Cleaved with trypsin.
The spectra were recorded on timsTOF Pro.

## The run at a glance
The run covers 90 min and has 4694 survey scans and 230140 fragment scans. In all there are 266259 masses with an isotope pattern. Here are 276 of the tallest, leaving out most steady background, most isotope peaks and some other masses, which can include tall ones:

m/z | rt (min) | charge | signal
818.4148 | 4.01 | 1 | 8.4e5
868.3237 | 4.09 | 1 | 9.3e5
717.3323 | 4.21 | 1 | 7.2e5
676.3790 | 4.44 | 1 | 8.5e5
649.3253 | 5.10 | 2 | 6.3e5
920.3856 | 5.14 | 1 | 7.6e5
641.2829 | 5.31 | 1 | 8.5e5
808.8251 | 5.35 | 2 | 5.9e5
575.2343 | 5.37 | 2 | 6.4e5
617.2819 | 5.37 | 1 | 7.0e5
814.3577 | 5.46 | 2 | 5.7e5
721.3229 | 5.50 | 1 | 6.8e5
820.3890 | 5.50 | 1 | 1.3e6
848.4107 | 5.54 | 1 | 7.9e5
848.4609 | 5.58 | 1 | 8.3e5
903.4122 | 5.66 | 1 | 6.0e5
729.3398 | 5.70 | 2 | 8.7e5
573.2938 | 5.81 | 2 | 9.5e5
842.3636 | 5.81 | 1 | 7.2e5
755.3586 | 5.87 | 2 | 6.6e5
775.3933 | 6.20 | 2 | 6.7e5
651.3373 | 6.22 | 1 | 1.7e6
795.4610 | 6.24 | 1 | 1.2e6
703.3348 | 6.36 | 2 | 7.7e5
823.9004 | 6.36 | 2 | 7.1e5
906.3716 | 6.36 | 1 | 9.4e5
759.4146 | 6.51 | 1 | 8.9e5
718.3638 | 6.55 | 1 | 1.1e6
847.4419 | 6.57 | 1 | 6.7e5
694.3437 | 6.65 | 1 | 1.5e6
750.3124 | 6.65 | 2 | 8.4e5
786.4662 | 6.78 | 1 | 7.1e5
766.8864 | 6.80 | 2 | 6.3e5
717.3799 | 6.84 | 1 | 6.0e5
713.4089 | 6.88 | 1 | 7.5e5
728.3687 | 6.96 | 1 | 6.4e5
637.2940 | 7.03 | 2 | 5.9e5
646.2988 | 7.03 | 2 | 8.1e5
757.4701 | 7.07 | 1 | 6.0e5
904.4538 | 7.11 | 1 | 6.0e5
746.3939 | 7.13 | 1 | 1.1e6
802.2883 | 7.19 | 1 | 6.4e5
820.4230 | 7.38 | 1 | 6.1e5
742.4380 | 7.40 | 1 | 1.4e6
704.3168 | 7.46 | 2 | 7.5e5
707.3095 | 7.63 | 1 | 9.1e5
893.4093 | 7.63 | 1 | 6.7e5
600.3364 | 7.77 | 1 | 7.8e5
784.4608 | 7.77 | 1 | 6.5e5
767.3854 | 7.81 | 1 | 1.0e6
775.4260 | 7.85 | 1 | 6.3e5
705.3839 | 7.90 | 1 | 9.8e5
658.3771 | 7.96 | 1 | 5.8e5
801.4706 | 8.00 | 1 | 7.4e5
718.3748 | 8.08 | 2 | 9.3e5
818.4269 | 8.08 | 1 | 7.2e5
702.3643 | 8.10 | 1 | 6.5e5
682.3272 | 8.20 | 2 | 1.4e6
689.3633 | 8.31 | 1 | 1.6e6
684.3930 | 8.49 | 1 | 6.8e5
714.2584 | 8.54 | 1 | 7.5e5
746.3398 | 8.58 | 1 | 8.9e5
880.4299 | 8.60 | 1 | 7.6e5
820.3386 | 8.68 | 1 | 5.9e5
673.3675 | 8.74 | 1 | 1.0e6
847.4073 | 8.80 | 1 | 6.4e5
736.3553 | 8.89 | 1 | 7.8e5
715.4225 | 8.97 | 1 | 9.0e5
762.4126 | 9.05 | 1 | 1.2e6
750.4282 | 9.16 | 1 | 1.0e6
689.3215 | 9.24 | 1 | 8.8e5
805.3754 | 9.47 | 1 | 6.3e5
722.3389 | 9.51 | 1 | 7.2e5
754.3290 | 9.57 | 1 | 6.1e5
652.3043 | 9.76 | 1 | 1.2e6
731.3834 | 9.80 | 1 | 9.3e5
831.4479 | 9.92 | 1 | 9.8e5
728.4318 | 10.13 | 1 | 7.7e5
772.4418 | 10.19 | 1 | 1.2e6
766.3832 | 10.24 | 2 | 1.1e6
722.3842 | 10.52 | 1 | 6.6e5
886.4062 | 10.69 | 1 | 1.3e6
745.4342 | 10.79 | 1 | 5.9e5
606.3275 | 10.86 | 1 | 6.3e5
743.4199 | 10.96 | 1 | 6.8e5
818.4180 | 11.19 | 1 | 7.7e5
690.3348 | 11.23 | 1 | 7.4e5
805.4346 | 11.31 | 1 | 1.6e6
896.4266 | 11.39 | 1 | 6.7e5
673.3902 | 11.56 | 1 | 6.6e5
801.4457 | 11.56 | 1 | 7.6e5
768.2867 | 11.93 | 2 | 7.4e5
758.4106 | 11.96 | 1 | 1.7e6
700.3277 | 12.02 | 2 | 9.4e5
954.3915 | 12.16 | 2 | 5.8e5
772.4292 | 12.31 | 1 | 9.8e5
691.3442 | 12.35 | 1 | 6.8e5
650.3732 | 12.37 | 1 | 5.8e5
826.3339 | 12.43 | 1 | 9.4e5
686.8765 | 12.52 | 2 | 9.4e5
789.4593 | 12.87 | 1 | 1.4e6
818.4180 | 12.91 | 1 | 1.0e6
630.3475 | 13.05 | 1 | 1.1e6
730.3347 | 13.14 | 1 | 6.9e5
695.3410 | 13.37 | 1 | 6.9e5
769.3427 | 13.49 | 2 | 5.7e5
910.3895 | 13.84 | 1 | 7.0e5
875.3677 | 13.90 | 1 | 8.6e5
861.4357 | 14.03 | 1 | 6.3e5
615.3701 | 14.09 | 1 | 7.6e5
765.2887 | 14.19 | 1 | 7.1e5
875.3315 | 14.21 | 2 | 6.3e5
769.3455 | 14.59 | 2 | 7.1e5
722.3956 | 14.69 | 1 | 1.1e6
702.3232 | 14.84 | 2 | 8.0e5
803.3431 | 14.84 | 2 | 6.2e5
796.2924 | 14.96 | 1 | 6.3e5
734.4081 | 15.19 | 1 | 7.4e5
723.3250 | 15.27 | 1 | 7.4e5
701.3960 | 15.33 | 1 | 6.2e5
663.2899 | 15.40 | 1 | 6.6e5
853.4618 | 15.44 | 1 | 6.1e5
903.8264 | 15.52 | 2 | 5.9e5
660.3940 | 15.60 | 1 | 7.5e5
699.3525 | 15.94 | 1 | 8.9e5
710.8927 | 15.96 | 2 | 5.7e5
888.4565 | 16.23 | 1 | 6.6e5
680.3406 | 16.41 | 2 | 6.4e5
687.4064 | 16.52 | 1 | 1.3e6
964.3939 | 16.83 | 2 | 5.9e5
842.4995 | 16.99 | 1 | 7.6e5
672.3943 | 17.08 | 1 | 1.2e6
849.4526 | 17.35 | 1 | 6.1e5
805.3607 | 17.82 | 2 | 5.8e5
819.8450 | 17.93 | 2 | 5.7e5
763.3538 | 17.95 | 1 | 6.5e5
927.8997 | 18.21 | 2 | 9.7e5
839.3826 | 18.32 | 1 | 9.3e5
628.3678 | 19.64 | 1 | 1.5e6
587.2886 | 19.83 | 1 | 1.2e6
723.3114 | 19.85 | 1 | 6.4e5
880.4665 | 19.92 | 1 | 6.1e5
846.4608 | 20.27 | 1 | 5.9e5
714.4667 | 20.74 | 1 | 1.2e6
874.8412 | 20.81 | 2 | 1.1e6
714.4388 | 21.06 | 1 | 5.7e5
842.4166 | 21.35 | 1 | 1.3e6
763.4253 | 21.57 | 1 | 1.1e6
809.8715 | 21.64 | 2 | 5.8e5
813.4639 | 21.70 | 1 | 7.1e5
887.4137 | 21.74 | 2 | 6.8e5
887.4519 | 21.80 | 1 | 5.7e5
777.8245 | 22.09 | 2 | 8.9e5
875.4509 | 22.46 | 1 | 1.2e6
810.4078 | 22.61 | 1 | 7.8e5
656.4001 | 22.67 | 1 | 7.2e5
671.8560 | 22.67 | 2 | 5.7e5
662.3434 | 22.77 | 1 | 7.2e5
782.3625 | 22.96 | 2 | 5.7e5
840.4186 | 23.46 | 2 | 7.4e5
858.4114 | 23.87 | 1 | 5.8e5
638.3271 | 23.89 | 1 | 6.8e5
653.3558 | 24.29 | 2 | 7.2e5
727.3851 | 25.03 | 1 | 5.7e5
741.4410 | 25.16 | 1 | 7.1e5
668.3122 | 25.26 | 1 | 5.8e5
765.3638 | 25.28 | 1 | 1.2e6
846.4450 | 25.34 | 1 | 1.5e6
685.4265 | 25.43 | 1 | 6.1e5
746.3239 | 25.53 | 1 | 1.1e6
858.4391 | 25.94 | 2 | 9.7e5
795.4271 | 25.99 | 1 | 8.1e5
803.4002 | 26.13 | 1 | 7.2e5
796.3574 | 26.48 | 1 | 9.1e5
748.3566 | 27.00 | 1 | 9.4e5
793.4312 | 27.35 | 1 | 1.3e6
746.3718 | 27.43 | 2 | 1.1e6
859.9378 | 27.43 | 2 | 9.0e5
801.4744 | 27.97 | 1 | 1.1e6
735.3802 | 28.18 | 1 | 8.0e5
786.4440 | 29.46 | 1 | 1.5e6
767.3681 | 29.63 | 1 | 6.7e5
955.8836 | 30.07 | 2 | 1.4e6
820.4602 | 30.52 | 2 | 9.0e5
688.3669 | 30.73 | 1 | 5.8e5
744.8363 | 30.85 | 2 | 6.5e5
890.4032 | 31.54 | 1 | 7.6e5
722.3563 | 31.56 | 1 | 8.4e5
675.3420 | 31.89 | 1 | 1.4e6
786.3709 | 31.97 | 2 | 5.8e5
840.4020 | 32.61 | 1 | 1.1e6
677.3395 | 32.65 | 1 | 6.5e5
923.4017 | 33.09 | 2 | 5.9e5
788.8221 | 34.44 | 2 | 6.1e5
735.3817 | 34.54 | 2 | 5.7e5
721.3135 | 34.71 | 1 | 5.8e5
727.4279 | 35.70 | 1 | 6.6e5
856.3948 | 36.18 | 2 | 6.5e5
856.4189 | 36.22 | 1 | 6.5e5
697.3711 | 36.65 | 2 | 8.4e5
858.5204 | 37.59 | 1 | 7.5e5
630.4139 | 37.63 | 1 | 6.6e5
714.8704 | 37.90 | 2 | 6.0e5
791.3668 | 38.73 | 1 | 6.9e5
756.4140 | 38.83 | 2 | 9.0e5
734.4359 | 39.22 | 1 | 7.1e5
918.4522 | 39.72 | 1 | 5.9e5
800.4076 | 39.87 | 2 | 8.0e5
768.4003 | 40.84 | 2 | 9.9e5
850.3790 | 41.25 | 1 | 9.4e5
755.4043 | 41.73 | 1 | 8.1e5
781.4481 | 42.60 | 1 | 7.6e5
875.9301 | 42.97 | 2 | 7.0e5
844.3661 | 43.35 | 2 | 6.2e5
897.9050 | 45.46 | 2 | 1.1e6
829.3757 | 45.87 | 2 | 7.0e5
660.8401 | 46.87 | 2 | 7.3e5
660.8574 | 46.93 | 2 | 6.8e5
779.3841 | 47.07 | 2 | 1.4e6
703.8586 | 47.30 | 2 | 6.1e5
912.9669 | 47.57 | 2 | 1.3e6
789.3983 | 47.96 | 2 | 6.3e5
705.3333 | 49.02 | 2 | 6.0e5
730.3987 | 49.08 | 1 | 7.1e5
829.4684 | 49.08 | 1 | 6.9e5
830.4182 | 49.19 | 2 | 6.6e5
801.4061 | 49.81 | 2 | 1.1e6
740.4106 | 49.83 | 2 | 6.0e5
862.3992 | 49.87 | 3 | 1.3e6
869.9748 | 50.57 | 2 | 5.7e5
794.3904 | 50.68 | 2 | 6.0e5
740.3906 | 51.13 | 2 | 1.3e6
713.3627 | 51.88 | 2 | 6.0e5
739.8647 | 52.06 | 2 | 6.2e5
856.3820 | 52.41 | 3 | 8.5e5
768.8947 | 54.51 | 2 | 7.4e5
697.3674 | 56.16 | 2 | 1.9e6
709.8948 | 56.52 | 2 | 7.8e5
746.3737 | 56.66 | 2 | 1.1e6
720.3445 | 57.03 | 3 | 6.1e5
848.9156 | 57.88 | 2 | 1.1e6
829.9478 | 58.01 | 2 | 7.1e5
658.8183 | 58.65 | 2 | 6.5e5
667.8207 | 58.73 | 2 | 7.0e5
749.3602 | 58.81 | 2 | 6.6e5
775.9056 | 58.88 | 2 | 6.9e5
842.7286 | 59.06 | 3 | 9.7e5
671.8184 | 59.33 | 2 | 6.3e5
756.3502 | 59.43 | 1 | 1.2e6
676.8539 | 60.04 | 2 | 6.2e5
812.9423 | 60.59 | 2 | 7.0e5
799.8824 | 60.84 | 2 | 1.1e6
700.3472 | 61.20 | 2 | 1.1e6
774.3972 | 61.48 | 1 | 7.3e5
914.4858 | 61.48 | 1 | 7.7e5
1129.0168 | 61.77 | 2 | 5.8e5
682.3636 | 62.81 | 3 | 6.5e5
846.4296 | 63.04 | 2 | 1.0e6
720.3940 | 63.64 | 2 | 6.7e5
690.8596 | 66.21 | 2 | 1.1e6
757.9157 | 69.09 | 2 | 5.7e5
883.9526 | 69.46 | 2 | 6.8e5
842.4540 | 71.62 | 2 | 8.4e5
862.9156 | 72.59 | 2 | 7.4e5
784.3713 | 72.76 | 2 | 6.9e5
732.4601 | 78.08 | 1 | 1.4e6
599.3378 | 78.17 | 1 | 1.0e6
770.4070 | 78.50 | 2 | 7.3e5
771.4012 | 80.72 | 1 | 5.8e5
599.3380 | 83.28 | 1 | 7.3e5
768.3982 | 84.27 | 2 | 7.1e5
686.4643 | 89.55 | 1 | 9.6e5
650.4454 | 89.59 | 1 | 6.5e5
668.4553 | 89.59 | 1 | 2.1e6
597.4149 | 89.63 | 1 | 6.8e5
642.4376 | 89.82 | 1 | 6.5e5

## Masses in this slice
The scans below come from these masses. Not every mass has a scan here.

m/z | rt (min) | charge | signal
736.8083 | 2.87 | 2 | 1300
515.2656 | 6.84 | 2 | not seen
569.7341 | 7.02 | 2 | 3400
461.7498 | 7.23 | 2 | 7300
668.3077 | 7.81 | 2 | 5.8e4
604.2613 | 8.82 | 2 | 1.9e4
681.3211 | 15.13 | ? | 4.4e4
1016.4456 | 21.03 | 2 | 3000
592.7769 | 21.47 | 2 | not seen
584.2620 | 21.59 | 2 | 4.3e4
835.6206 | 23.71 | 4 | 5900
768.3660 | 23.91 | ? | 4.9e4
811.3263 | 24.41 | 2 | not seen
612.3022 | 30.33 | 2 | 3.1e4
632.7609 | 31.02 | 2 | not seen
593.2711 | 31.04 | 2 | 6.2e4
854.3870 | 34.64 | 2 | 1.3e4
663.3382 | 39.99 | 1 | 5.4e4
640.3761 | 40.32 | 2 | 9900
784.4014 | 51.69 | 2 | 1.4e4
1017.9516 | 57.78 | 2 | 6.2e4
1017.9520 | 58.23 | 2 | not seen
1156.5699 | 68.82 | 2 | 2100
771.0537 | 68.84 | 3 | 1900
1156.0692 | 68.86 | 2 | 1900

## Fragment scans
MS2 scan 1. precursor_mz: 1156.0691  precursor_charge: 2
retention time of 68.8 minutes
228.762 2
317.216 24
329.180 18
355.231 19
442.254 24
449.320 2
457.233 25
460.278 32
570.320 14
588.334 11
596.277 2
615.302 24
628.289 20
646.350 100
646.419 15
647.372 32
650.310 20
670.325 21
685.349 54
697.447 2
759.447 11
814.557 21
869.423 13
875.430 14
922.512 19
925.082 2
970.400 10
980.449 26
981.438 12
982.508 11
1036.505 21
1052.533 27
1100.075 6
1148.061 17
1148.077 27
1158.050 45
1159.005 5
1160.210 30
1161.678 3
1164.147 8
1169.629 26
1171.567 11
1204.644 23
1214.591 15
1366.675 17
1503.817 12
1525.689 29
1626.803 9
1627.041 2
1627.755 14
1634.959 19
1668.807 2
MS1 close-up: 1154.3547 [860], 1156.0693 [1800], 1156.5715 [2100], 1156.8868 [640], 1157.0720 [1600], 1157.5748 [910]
ID: LQISQDPSLDYEYLPTMGLK
ID confidence: secure, 99%
Fragment ions:
m/z 317.216: y3
m/z 329.180: internal-QIS
m/z 355.231: b3
m/z 442.254: b4
m/z 570.320: b5
m/z 646.350: y6
m/z 685.349: b6
m/z 759.447: y7
m/z 869.423: b8
m/z 922.512: y8
m/z 982.508: b9
m/z 1214.591: y10
m/z 1626.803: y14

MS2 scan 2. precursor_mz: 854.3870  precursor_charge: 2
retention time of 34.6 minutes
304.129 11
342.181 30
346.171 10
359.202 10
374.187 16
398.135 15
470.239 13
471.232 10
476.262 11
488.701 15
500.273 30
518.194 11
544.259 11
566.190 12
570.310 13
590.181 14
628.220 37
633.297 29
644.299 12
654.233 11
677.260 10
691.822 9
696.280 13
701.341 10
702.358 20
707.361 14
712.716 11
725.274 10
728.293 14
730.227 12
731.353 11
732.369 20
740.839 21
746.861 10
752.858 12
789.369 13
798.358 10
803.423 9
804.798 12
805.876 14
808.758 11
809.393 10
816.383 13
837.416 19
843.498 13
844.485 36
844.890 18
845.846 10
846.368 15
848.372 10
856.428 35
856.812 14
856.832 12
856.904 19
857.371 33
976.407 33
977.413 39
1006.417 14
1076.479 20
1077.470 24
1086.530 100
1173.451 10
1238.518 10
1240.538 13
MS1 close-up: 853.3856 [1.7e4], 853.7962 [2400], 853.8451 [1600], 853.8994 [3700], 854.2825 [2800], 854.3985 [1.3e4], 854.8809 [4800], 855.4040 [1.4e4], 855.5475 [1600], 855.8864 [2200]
ID: PMLQYVC[Carbamidomethyl]DNSPEVR
ID confidence: secure, 99%
Fragment ions:
m/z 342.181: b3
m/z 470.239: b4
m/z 488.701: y8++
m/z 500.273: y4
m/z 633.297: b5
m/z 701.341: y6
m/z 732.369: b6
m/z 798.358: y7-H2O
m/z 805.876: y13++
m/z 816.383: y7
m/z 976.407: y8
m/z 977.413: y8 isotope
m/z 1238.518: y10

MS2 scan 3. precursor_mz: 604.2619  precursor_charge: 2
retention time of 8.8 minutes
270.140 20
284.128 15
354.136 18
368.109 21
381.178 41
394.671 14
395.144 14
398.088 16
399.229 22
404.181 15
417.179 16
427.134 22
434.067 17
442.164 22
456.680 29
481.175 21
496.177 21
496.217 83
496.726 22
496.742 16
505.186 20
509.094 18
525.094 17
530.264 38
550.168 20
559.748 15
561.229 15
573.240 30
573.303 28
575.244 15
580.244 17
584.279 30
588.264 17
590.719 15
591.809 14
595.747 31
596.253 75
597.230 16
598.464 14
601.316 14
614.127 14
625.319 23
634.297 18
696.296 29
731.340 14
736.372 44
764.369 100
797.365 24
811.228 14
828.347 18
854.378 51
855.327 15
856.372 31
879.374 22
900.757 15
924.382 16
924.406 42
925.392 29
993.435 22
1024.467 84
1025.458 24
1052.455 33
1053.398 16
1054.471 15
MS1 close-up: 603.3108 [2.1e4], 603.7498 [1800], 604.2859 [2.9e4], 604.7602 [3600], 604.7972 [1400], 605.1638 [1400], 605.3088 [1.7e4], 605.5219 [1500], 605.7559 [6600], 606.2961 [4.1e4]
ID: RLEMAYC[Carbamidomethyl]QH
ID confidence: probable, 95%
Fragment ions:
m/z 284.128: y2
m/z 399.229: b3
m/z 427.134: y3-NH3
m/z 530.264: b4
m/z 584.279: b5-NH3
m/z 595.747: p-NH3++
m/z 601.316: b5
m/z 736.372: a6
m/z 764.369: b6
m/z 924.406: b7
m/z 1024.467: a8
m/z 1052.455: b8

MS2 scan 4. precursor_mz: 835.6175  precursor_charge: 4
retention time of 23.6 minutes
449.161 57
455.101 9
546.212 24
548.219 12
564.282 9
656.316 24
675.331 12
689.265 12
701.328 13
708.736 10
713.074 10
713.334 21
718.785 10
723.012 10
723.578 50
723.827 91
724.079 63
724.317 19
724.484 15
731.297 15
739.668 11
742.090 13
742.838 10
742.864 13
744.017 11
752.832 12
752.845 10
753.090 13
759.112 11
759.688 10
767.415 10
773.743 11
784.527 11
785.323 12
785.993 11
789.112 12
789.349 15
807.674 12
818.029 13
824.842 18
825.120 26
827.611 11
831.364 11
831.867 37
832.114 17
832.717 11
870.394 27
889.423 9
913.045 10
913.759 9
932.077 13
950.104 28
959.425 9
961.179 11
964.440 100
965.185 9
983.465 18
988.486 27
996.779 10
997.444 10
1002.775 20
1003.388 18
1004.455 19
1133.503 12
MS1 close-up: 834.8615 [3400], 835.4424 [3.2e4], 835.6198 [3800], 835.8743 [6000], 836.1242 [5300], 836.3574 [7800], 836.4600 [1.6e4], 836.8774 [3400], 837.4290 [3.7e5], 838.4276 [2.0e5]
ID: GEFDPGQDTYQHPPK[Carbamyl]DSSGQHVDVSPTSQR
ID confidence: outside chance, 30%
Fragment ions:
m/z 449.161: b4
m/z 546.212: b5
m/z 675.331: y6
m/z 701.328: y19+++
m/z 731.297: b7
m/z 742.838: y14++
m/z 744.017: y20+++
m/z 785.323: b14++
m/z 831.364: p-NH3++++
m/z 870.394: y23+++
m/z 889.423: y8
m/z 932.077: y25+++
m/z 964.440: y26+++
m/z 988.486: y9
m/z 1002.775: y27+++

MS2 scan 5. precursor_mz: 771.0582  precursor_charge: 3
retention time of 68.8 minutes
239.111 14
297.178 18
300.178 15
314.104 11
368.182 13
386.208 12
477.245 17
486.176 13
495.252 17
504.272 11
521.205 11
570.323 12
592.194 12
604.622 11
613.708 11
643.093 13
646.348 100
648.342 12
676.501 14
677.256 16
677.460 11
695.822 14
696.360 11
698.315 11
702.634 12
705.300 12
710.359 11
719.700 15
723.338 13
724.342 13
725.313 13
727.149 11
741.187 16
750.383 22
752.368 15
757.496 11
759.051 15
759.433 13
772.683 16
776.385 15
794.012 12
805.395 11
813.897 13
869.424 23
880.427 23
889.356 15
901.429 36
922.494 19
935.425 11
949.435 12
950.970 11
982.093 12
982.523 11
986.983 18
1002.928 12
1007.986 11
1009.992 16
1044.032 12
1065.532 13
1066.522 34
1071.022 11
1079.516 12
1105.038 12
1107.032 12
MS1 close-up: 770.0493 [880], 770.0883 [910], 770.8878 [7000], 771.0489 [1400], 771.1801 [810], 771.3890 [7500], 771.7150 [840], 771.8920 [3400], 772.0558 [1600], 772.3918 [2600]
Same neutral mass as scan 1, at another charge and at about the same time. Recurring here: scan 1's b8, y6, y7 and y8.
ID: LQISQDPSLDYEYLPTMGLK
ID confidence: probable, 90%
Fragment ions:
m/z 646.348: y6
m/z 705.300: internal-PSLDYE
m/z 759.433: y7
m/z 813.897: y14++
m/z 869.424: b8
m/z 922.494: y8
m/z 1079.516: b10-H2O

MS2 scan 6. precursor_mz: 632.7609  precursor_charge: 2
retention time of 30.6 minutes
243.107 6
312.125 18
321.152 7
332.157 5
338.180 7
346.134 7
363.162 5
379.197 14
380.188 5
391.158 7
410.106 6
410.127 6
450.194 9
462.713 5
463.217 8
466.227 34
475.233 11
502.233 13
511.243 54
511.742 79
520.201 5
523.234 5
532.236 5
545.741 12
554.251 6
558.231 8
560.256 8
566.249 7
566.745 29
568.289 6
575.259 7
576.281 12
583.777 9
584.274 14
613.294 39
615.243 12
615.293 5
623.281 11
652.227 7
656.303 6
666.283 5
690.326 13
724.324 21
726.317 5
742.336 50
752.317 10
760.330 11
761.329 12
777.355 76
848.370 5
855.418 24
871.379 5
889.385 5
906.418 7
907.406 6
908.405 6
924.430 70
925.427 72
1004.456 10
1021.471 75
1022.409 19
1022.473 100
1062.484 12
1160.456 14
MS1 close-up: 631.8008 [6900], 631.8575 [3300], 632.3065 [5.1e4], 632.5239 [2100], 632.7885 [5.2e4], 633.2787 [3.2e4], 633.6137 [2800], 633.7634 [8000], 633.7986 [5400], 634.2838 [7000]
ID: NQS[Phospho]LEFSTMK
ID confidence: secure, 99%
Fragment ions:
m/z 243.107: b2
m/z 312.125: b3-H3PO4
m/z 363.162: y6-NH3++
m/z 379.197: y3
m/z 410.106: b3
m/z 410.127: internal-S[Phospho]LE
m/z 466.227: y4
m/z 554.251: b5-H3PO4
m/z 583.777: p-H3PO4++
m/z 613.294: y5
m/z 652.227: b5
m/z 724.324: y6-H2O
m/z 742.336: y6
m/z 855.418: y7
m/z 1022.409: y8

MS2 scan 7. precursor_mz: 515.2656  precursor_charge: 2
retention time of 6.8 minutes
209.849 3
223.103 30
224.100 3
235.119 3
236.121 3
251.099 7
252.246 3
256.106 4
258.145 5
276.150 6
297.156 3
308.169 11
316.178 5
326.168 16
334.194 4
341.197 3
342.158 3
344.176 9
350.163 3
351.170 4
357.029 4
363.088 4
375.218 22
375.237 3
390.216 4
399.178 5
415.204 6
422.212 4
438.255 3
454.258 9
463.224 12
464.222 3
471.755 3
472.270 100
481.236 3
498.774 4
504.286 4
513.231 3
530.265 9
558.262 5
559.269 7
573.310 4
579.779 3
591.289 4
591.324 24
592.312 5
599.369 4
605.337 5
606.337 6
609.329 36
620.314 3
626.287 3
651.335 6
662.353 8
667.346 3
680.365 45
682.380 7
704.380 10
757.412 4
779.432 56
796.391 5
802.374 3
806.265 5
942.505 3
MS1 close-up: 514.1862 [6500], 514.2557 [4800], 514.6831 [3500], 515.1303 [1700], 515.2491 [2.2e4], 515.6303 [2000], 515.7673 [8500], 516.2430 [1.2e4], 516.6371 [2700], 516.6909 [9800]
ID: SYVAHPVEK
ID confidence: secure, 99%
Fragment ions:
m/z 223.103: a2
m/z 251.099: b2
m/z 258.145: y2-H2O
m/z 276.150: y2
m/z 308.169: internal-VAH
m/z 326.168: internal-PVE
m/z 350.163: b3
m/z 375.218: y3
m/z 390.216: y7++
m/z 454.258: y4-H2O
m/z 463.224: internal-HPVE
m/z 471.755: y8++
m/z 472.270: y4
m/z 530.265: a5
m/z 558.262: b5
m/z 591.324: y5-H2O
m/z 592.312: y5-NH3
m/z 609.329: y5
m/z 662.353: y6-H2O
m/z 680.365: y6
m/z 779.432: y7
m/z 942.505: y8

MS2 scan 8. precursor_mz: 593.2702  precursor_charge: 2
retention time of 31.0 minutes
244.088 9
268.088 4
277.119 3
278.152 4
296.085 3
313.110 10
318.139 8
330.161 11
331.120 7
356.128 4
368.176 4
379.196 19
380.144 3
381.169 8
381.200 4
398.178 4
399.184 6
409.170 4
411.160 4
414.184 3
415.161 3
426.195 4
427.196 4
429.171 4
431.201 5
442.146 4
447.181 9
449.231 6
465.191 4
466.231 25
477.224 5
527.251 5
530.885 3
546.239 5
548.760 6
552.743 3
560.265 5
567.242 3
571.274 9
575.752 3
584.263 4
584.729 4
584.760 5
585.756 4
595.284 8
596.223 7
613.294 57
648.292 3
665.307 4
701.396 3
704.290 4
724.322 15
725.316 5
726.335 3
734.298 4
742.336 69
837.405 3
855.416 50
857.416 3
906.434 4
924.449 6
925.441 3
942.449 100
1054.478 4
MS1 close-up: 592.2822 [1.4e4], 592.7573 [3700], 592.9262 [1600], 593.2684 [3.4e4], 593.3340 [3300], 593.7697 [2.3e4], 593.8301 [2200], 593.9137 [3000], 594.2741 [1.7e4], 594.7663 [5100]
Compared with scan 6, this peptide measures about 78.98 Da lighter. Shared peaks include that scan's y3, y4, y5, y6 and y7. Shifted by that mass: that scan's b3 to 331.120.
ID: N[Deamidated]QSLEFSTMK
ID confidence: favoured, 80%
Next best: NQ[Deamidated]SLEFSTMK (outside chance, 15%)
These differ only in where the modification sits.
Fragment ions, taking the likeliest candidate:
m/z 244.088: b2
m/z 278.152: y2
m/z 313.110: b3-H2O
m/z 330.161: internal-SLE
m/z 331.120: b3
m/z 379.196: y3
m/z 426.195: b4-H2O
m/z 465.191: internal-EFST
m/z 466.231: y4
m/z 527.251: y9-NH3++
m/z 584.263: p-H2O++
m/z 584.760: p-NH3++
m/z 595.284: y5-H2O
m/z 613.294: y5
m/z 724.322: y6-H2O
m/z 725.316: y6-NH3
m/z 742.336: y6
m/z 837.405: y7-H2O
m/z 855.416: y7
m/z 924.449: y8-H2O
m/z 942.449: y8

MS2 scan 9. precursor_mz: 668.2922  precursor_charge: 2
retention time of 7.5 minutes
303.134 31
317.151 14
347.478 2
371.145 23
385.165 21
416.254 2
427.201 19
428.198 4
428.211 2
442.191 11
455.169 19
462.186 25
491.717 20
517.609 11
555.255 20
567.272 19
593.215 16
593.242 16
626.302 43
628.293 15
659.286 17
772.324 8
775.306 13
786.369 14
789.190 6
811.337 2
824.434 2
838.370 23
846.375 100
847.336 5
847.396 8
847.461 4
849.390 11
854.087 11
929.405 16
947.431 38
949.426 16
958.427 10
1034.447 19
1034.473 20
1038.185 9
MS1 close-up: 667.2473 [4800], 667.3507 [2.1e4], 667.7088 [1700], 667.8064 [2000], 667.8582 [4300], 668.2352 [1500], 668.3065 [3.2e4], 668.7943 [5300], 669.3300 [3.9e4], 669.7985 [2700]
ID: SDVSTGYAQDHR
ID confidence: secure, 99%
Fragment ions:
m/z 427.201: y3
m/z 555.255: y4
m/z 567.272: y10++
m/z 626.302: y5
m/z 659.286: p-H2O++
m/z 772.324: y6-NH3
m/z 846.375: y7
m/z 929.405: y8-H2O
m/z 947.431: y8
m/z 1034.473: y9

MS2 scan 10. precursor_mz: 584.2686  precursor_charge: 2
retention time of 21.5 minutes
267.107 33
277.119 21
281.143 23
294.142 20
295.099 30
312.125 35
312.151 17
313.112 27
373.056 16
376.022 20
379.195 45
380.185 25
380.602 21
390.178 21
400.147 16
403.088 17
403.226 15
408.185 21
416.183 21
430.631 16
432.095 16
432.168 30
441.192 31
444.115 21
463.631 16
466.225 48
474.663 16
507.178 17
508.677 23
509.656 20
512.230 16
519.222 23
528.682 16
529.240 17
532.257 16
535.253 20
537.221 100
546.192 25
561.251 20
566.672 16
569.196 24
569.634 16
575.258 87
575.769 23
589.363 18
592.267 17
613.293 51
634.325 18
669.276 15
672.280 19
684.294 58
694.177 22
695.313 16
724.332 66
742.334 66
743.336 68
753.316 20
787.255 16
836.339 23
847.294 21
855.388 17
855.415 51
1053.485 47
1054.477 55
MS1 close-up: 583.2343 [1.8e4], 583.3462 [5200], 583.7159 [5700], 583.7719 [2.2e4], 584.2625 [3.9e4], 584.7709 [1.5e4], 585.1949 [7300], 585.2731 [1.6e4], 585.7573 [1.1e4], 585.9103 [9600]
Relative to scan 6, this peptide measures about 96.98 Da lighter. The peaks in common include that scan's y3, y4, y5, y6 and y7.
ID: N[Ammonia-loss]QSLEFSTMK
ID confidence: uncertain, 55%
Next best: NQ[Ammonia-loss]SLEFSTMK (outside chance, 15%)
These differ only in where the modification sits.
Fragment ions, taking the likeliest candidate:
m/z 295.099: b3-H2O
m/z 313.112: b3
m/z 379.195: y3
m/z 408.185: b4-H2O
m/z 466.225: y4
m/z 537.221: b5-H2O
m/z 575.258: p-H2O++
m/z 613.293: y5
m/z 684.294: b6-H2O
m/z 742.334: y6
m/z 855.415: y7
m/z 1053.485: y9-NH3

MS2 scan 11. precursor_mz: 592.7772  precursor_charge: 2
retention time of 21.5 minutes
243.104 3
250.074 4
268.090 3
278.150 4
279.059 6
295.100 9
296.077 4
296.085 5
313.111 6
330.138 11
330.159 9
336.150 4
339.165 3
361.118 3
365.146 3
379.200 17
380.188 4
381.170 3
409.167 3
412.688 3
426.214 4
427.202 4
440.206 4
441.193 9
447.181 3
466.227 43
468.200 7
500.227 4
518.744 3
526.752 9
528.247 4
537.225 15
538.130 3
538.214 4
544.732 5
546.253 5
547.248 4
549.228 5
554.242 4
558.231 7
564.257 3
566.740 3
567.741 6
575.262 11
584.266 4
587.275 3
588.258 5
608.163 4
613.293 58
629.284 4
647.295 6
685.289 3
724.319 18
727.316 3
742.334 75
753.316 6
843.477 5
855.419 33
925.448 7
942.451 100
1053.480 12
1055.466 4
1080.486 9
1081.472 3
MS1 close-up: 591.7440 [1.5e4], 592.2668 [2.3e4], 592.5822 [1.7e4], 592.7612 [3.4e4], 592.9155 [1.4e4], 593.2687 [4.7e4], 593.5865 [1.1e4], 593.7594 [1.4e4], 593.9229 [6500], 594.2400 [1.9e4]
Against scan 6, this peptide measures about 79.97 Da lighter. Recurring here: that scan's b2, y3, y4, y5, y6 and y7. Shifted by that mass: that scan's b3 to 330.138, y8 to 942.451.
ID: NQSLEFSTMK
ID confidence: secure, 99%
Fragment ions:
m/z 243.104: b2
m/z 278.150: y2
m/z 313.111: b3-NH3
m/z 330.138: b3
m/z 336.150: internal-FST
m/z 379.200: y3
m/z 466.227: y4
m/z 526.752: y9-H2O++
m/z 554.242: b5-H2O
m/z 584.266: p-NH3++
m/z 613.293: y5
m/z 724.319: y6-H2O
m/z 742.334: y6
m/z 855.419: y7
m/z 942.451: y8
m/z 1053.480: y9-NH3

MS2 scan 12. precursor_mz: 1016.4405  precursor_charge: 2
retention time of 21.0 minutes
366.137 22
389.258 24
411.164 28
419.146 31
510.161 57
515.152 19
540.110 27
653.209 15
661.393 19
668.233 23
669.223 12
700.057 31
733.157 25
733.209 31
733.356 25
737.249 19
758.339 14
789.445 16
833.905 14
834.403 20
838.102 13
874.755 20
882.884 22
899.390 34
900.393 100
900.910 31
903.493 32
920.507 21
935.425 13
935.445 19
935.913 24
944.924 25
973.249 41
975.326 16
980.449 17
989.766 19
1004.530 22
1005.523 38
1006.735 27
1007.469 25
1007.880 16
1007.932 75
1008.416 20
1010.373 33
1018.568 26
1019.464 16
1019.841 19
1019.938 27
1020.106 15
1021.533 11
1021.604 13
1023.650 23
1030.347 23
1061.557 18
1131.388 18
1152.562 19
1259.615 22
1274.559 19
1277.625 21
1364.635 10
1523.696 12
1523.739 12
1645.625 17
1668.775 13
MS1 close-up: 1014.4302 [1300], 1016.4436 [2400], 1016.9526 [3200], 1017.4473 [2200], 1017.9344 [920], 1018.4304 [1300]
ID: YAC[Carbamidomethyl]N[Deamidated]GTSSEGTDQATVTLR
ID confidence: probable, 95%
Fragment ions:
m/z 510.161: b4
m/z 668.233: b6
m/z 733.356: y14++
m/z 737.249: b7-H2O
m/z 899.390: y17++
m/z 903.493: y8
m/z 1004.530: y9
m/z 1007.932: p-NH3++
m/z 1061.557: y10
m/z 1259.615: y12-H2O
m/z 1277.625: y12
m/z 1364.635: y13

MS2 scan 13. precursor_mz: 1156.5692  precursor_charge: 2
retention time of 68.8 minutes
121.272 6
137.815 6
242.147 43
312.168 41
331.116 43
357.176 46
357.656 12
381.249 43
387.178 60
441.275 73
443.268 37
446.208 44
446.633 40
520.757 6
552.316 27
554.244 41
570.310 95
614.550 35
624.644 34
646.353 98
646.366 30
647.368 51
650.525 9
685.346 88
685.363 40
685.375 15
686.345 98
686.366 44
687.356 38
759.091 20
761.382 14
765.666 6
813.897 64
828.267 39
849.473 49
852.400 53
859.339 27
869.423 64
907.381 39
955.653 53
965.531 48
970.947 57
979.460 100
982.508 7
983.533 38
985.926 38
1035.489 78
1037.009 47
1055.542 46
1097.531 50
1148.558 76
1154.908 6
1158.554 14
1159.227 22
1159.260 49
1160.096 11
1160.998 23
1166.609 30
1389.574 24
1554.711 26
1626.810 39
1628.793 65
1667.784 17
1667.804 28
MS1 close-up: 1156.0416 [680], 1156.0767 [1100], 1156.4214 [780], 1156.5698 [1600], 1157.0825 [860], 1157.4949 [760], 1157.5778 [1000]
ID: LQISQDPSLDYEYLPTMGLK as its M+1 isotope
ID confidence: favoured, 70%
Fragment ions:
m/z 242.147: b2
m/z 552.316: b5-H2O
m/z 570.310: b5
m/z 646.353: y6
m/z 685.346: b6
m/z 686.345: b6 isotope
m/z 813.897: y14++
m/z 852.400: b8-NH3
m/z 869.423: b8
m/z 982.508: b9
m/z 1035.489: y18++
m/z 1097.531: b10
m/z 1626.810: y14

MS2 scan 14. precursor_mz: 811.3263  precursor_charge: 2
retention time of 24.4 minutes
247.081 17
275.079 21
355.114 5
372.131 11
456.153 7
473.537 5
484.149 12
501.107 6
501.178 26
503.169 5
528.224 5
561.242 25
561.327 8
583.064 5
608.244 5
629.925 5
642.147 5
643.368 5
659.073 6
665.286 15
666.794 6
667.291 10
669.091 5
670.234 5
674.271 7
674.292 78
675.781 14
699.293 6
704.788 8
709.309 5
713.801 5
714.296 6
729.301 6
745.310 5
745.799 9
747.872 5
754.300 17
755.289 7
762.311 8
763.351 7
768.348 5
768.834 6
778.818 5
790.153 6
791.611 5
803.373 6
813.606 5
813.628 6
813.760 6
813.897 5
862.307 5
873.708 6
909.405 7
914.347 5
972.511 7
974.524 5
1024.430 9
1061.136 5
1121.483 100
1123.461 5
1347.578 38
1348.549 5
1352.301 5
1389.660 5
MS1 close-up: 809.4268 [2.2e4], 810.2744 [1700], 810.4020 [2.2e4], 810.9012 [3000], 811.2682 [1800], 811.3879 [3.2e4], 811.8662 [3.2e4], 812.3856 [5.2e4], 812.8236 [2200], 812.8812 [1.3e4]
ID: NC[Carbamidomethyl]PEPDVTDC[Carbamidomethyl]TWK
ID confidence: secure, 99%
Fragment ions:
m/z 247.081: a2
m/z 275.079: b2
m/z 372.131: b3
m/z 484.149: b4-NH3
m/z 528.224: internal-PDVTD
m/z 561.242: y9++
m/z 665.286: y11-H2O++
m/z 674.292: y11++
m/z 745.799: y12-NH3++
m/z 754.300: y12++
m/z 909.405: y7
m/z 1024.430: y8
m/z 1121.483: y9
m/z 1347.578: y11

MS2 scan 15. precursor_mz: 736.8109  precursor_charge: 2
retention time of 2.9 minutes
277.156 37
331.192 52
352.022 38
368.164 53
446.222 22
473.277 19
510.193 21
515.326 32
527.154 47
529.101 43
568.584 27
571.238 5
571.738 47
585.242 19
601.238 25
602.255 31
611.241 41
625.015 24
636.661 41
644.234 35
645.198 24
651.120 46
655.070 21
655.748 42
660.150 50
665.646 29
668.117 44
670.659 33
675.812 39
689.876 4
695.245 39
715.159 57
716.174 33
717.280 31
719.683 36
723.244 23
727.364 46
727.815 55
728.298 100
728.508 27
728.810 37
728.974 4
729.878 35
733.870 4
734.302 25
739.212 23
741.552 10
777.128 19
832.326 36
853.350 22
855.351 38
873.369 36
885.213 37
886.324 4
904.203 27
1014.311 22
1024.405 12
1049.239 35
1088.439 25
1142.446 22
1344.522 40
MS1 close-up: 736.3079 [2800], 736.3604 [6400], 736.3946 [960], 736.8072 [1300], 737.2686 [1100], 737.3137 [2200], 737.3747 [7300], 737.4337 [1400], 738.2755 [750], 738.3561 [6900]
ID: KPC[Carbamidomethyl]TDHNC[Carbamidomethyl]EPSK
ID confidence: uncertain, 55%
Fragment ions:
m/z 331.192: y3
m/z 368.164: b3-H2O
m/z 585.242: b5-NH3
m/z 602.255: b5
m/z 611.241: b10-H2O++
m/z 717.280: y6-NH3
m/z 727.815: p-H2O++
m/z 728.298: p-NH3++
m/z 734.302: y6
m/z 853.350: b7
m/z 1142.446: b9
m/z 1344.522: y11

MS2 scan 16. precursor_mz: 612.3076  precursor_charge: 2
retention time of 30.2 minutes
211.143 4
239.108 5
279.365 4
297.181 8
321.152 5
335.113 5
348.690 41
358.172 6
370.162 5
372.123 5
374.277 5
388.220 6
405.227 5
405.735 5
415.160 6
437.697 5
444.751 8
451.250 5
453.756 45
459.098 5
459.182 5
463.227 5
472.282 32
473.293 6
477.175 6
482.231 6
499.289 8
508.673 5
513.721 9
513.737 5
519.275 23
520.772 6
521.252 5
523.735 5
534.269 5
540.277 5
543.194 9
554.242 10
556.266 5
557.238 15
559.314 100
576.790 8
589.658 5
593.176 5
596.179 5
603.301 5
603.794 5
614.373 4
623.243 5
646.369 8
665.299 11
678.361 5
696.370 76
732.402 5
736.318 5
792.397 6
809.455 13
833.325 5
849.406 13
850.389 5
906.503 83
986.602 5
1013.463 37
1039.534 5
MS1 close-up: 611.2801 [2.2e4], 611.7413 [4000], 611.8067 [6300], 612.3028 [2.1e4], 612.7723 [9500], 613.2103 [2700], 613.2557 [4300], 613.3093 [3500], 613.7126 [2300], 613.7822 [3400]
ID: ADMPLHSPLSR
ID confidence: secure, 99%
Fragment ions:
m/z 211.143: internal-PL
m/z 348.690: y6++
m/z 405.227: y7++
m/z 415.160: b4
m/z 444.751: y8-H2O++
m/z 453.756: y8++
m/z 472.282: y4
m/z 519.275: y9++
m/z 559.314: y5
m/z 576.790: y10++
m/z 603.301: p-H2O++
m/z 603.794: p-NH3++
m/z 665.299: b6
m/z 678.361: y6-H2O
m/z 696.370: y6
m/z 809.455: y7
m/z 906.503: y8

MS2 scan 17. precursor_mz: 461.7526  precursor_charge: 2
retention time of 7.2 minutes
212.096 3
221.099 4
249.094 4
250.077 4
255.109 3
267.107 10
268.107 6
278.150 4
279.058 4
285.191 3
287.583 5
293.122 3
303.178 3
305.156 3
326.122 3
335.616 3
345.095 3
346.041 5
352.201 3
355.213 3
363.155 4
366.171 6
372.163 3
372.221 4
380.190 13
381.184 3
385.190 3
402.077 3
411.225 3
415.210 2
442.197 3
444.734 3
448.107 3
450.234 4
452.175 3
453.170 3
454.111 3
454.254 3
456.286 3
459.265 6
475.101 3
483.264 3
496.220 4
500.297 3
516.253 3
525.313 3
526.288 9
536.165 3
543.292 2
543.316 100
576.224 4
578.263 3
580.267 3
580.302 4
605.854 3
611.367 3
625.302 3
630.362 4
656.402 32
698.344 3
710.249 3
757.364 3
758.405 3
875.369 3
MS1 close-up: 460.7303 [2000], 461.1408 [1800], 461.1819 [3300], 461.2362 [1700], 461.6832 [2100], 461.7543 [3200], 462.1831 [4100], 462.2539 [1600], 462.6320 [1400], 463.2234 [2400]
ID: no reliable match

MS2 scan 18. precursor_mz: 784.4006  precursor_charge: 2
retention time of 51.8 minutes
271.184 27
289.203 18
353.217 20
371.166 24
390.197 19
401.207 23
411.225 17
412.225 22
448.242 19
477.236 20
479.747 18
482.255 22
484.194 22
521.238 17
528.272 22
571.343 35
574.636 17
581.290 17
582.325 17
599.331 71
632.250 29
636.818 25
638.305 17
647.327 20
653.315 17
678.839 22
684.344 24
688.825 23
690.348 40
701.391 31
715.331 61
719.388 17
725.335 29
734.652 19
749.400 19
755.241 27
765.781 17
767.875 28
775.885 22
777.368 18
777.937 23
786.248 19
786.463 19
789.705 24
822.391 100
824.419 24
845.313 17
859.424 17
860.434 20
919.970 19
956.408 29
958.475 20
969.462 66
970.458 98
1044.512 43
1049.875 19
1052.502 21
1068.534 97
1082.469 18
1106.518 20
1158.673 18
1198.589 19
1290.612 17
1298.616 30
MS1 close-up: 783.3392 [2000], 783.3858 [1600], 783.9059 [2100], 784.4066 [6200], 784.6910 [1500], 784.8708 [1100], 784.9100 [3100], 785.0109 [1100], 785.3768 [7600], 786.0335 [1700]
ID: GLVTEVFPDSTFQK
ID confidence: probable, 85%
Fragment ions:
m/z 353.217: b4-H2O
m/z 482.255: b5-H2O
m/z 571.343: a6
m/z 599.331: b6
m/z 690.348: y12-H2O++
m/z 725.335: y6
m/z 775.885: p-NH3++
m/z 822.391: y7
m/z 958.475: b9
m/z 969.462: y8
m/z 1068.534: y9
m/z 1298.616: y11

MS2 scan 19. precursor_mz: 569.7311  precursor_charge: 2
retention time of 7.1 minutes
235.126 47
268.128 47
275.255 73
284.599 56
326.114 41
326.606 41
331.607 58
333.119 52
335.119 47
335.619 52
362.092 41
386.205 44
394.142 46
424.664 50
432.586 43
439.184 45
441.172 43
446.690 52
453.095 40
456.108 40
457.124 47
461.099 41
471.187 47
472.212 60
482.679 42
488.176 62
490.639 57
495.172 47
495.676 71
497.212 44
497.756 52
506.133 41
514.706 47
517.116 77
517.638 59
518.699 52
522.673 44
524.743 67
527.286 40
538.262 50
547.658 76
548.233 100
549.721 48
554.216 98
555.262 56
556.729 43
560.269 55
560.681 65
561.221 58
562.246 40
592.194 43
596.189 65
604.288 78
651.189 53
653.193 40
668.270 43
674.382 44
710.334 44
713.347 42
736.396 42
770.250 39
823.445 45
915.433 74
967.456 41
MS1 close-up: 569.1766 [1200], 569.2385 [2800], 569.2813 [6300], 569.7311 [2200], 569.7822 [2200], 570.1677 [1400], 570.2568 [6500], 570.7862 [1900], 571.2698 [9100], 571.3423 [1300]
ID: unknown

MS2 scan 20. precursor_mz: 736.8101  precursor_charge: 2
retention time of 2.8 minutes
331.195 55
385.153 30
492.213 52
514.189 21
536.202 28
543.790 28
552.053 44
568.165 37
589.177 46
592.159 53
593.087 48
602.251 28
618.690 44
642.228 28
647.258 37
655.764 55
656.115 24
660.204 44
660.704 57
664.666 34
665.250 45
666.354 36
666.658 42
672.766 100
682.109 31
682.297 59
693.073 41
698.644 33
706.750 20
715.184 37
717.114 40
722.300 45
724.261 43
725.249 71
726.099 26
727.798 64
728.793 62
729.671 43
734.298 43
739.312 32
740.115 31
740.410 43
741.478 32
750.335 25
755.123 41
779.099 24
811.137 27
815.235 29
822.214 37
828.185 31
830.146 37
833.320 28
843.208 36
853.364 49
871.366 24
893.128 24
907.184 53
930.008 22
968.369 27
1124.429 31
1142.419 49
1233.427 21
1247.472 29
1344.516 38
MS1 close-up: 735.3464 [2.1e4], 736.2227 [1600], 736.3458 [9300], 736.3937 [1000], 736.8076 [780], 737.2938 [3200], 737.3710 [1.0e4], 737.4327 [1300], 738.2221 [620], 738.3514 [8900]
ID: KPC[Carbamidomethyl]TDHNC[Carbamidomethyl]EPSK
ID confidence: secure, 99%
Fragment ions:
m/z 331.195: y3
m/z 602.251: b5
m/z 672.766: y11++
m/z 722.300: b6-NH3
m/z 727.798: p-H2O++
m/z 734.298: y6
m/z 739.312: b6
m/z 853.364: b7
m/z 871.366: y7
m/z 968.369: y8-H2O
m/z 1124.429: b9-H2O
m/z 1142.419: b9
m/z 1247.472: y10
m/z 1344.516: y11

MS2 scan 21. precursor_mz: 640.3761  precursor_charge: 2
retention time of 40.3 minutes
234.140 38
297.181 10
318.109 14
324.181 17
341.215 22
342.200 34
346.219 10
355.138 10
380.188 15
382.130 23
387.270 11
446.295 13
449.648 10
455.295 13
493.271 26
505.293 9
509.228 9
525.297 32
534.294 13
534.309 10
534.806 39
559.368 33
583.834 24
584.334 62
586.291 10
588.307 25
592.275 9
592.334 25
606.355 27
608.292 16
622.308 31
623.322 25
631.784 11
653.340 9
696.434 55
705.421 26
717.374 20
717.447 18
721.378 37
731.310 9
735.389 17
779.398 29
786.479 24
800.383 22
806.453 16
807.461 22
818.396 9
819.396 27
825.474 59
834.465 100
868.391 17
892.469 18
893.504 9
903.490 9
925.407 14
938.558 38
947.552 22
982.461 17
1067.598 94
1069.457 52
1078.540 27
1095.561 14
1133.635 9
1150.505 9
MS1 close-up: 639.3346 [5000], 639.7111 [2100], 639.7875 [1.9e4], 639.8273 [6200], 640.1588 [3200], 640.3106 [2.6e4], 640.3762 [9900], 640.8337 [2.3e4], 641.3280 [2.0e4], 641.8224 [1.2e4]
ID: LVELEHILVSK
ID confidence: secure, 99%
Fragment ions:
m/z 234.140: y2
m/z 342.200: b3
m/z 380.188: internal-LEH
m/z 446.295: y4
m/z 455.295: b4
m/z 493.271: internal-LEHI
m/z 509.228: internal-ELEH
m/z 525.297: y9-H2O++
m/z 534.309: y9++
m/z 559.368: y5
m/z 583.834: y10++
m/z 584.334: b5
m/z 696.434: y6
m/z 721.378: b6
m/z 807.461: y7-H2O
m/z 825.474: y7
m/z 834.465: b7
m/z 938.558: y8
m/z 947.552: b8
m/z 1067.598: y9
m/z 1133.635: b10

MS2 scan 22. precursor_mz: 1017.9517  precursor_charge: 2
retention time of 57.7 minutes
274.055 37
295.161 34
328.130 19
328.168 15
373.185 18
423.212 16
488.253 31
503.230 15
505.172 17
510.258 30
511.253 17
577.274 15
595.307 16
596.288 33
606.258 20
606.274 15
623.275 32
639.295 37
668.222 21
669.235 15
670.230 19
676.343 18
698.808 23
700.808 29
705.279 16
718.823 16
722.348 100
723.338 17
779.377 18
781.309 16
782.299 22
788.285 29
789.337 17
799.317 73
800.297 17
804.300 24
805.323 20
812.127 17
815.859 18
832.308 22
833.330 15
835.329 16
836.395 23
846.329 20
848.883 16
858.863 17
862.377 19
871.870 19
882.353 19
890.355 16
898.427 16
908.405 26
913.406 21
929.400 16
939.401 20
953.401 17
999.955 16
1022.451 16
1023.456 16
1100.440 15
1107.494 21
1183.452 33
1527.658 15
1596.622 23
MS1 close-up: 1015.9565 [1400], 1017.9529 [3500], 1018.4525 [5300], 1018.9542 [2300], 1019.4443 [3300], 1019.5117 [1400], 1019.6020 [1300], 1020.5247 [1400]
ID: IVC[Carbamidomethyl]SYVGENTLC[Carbamidomethyl]ESQYL
ID confidence: secure, 99%
Fragment ions:
m/z 295.161: y2
m/z 373.185: b3
m/z 423.212: y3
m/z 510.258: y4
m/z 623.275: b5
m/z 639.295: y5
m/z 722.348: b6
m/z 779.377: b7
m/z 781.309: y6-H2O
m/z 782.299: y6-NH3
m/z 799.317: y6
m/z 908.405: b8
m/z 1022.451: b9
m/z 1023.456: b9 isotope

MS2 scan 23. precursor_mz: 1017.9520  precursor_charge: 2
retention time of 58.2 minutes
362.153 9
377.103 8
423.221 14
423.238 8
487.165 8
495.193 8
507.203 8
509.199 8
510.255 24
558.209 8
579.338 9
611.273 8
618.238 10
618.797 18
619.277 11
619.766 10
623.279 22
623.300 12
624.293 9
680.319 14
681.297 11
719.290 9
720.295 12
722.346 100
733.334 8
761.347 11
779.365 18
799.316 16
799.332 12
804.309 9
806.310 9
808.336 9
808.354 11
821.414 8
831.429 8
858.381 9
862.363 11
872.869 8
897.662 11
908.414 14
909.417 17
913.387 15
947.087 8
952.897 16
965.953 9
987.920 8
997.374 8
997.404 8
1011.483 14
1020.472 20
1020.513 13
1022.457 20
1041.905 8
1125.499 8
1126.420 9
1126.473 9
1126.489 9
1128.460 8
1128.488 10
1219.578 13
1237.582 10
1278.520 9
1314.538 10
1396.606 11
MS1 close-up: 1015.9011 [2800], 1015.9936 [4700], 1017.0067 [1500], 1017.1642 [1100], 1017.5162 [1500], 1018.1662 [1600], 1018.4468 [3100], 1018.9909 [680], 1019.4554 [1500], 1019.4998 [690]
The same precursor as scan 22. The peaks in common include scan 22's b5, b6, b7, b8, b9, y3, y4 and y6.
ID: IVC[Carbamidomethyl]SYVGENTLC[Carbamidomethyl]ESQYL
ID confidence: secure, 99%
Fragment ions:
m/z 423.221: y3
m/z 510.255: y4
m/z 623.279: b5
m/z 722.346: b6
m/z 761.347: b7-H2O
m/z 779.365: b7
m/z 799.332: y6
m/z 908.414: b8
m/z 1022.457: b9
m/z 1219.578: b11-NH3
m/z 1396.606: b12

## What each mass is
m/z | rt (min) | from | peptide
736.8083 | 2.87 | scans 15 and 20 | KPC[Carbamidomethyl]TDHNC[Carbamidomethyl]EPSK
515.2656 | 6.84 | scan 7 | SYVAHPVEK
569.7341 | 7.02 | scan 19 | no label
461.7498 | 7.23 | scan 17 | no label
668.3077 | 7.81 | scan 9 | SDVSTGYAQDHR
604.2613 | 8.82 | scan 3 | RLEMAYC[Carbamidomethyl]QH
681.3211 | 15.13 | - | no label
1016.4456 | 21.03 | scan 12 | YAC[Carbamidomethyl]N[Deamidated]GTSSEGTDQATVTLR
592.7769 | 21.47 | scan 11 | NQSLEFSTMK
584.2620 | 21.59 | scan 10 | N[Ammonia-loss]QSLEFSTMK (uncertain)
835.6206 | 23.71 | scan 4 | GEFDPGQDTYQHPPK[Carbamyl]DSSGQHVDVSPTSQR (only a guess)
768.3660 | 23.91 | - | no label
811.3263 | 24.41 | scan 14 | NC[Carbamidomethyl]PEPDVTDC[Carbamidomethyl]TWK
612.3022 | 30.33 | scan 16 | ADMPLHSPLSR
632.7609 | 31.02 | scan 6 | NQS[Phospho]LEFSTMK
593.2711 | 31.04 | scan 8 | N[Deamidated]QSLEFSTMK (site uncertain)
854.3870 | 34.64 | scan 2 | PMLQYVC[Carbamidomethyl]DNSPEVR
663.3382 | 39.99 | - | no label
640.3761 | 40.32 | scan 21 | LVELEHILVSK
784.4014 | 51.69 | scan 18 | GLVTEVFPDSTFQK
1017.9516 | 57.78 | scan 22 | IVC[Carbamidomethyl]SYVGENTLC[Carbamidomethyl]ESQYL
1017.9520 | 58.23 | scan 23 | IVC[Carbamidomethyl]SYVGENTLC[Carbamidomethyl]ESQYL
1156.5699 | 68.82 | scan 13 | LQISQDPSLDYEYLPTMGLK as its M+1 isotope (uncertain)
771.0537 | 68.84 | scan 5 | LQISQDPSLDYEYLPTMGLK
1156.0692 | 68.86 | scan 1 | LQISQDPSLDYEYLPTMGLK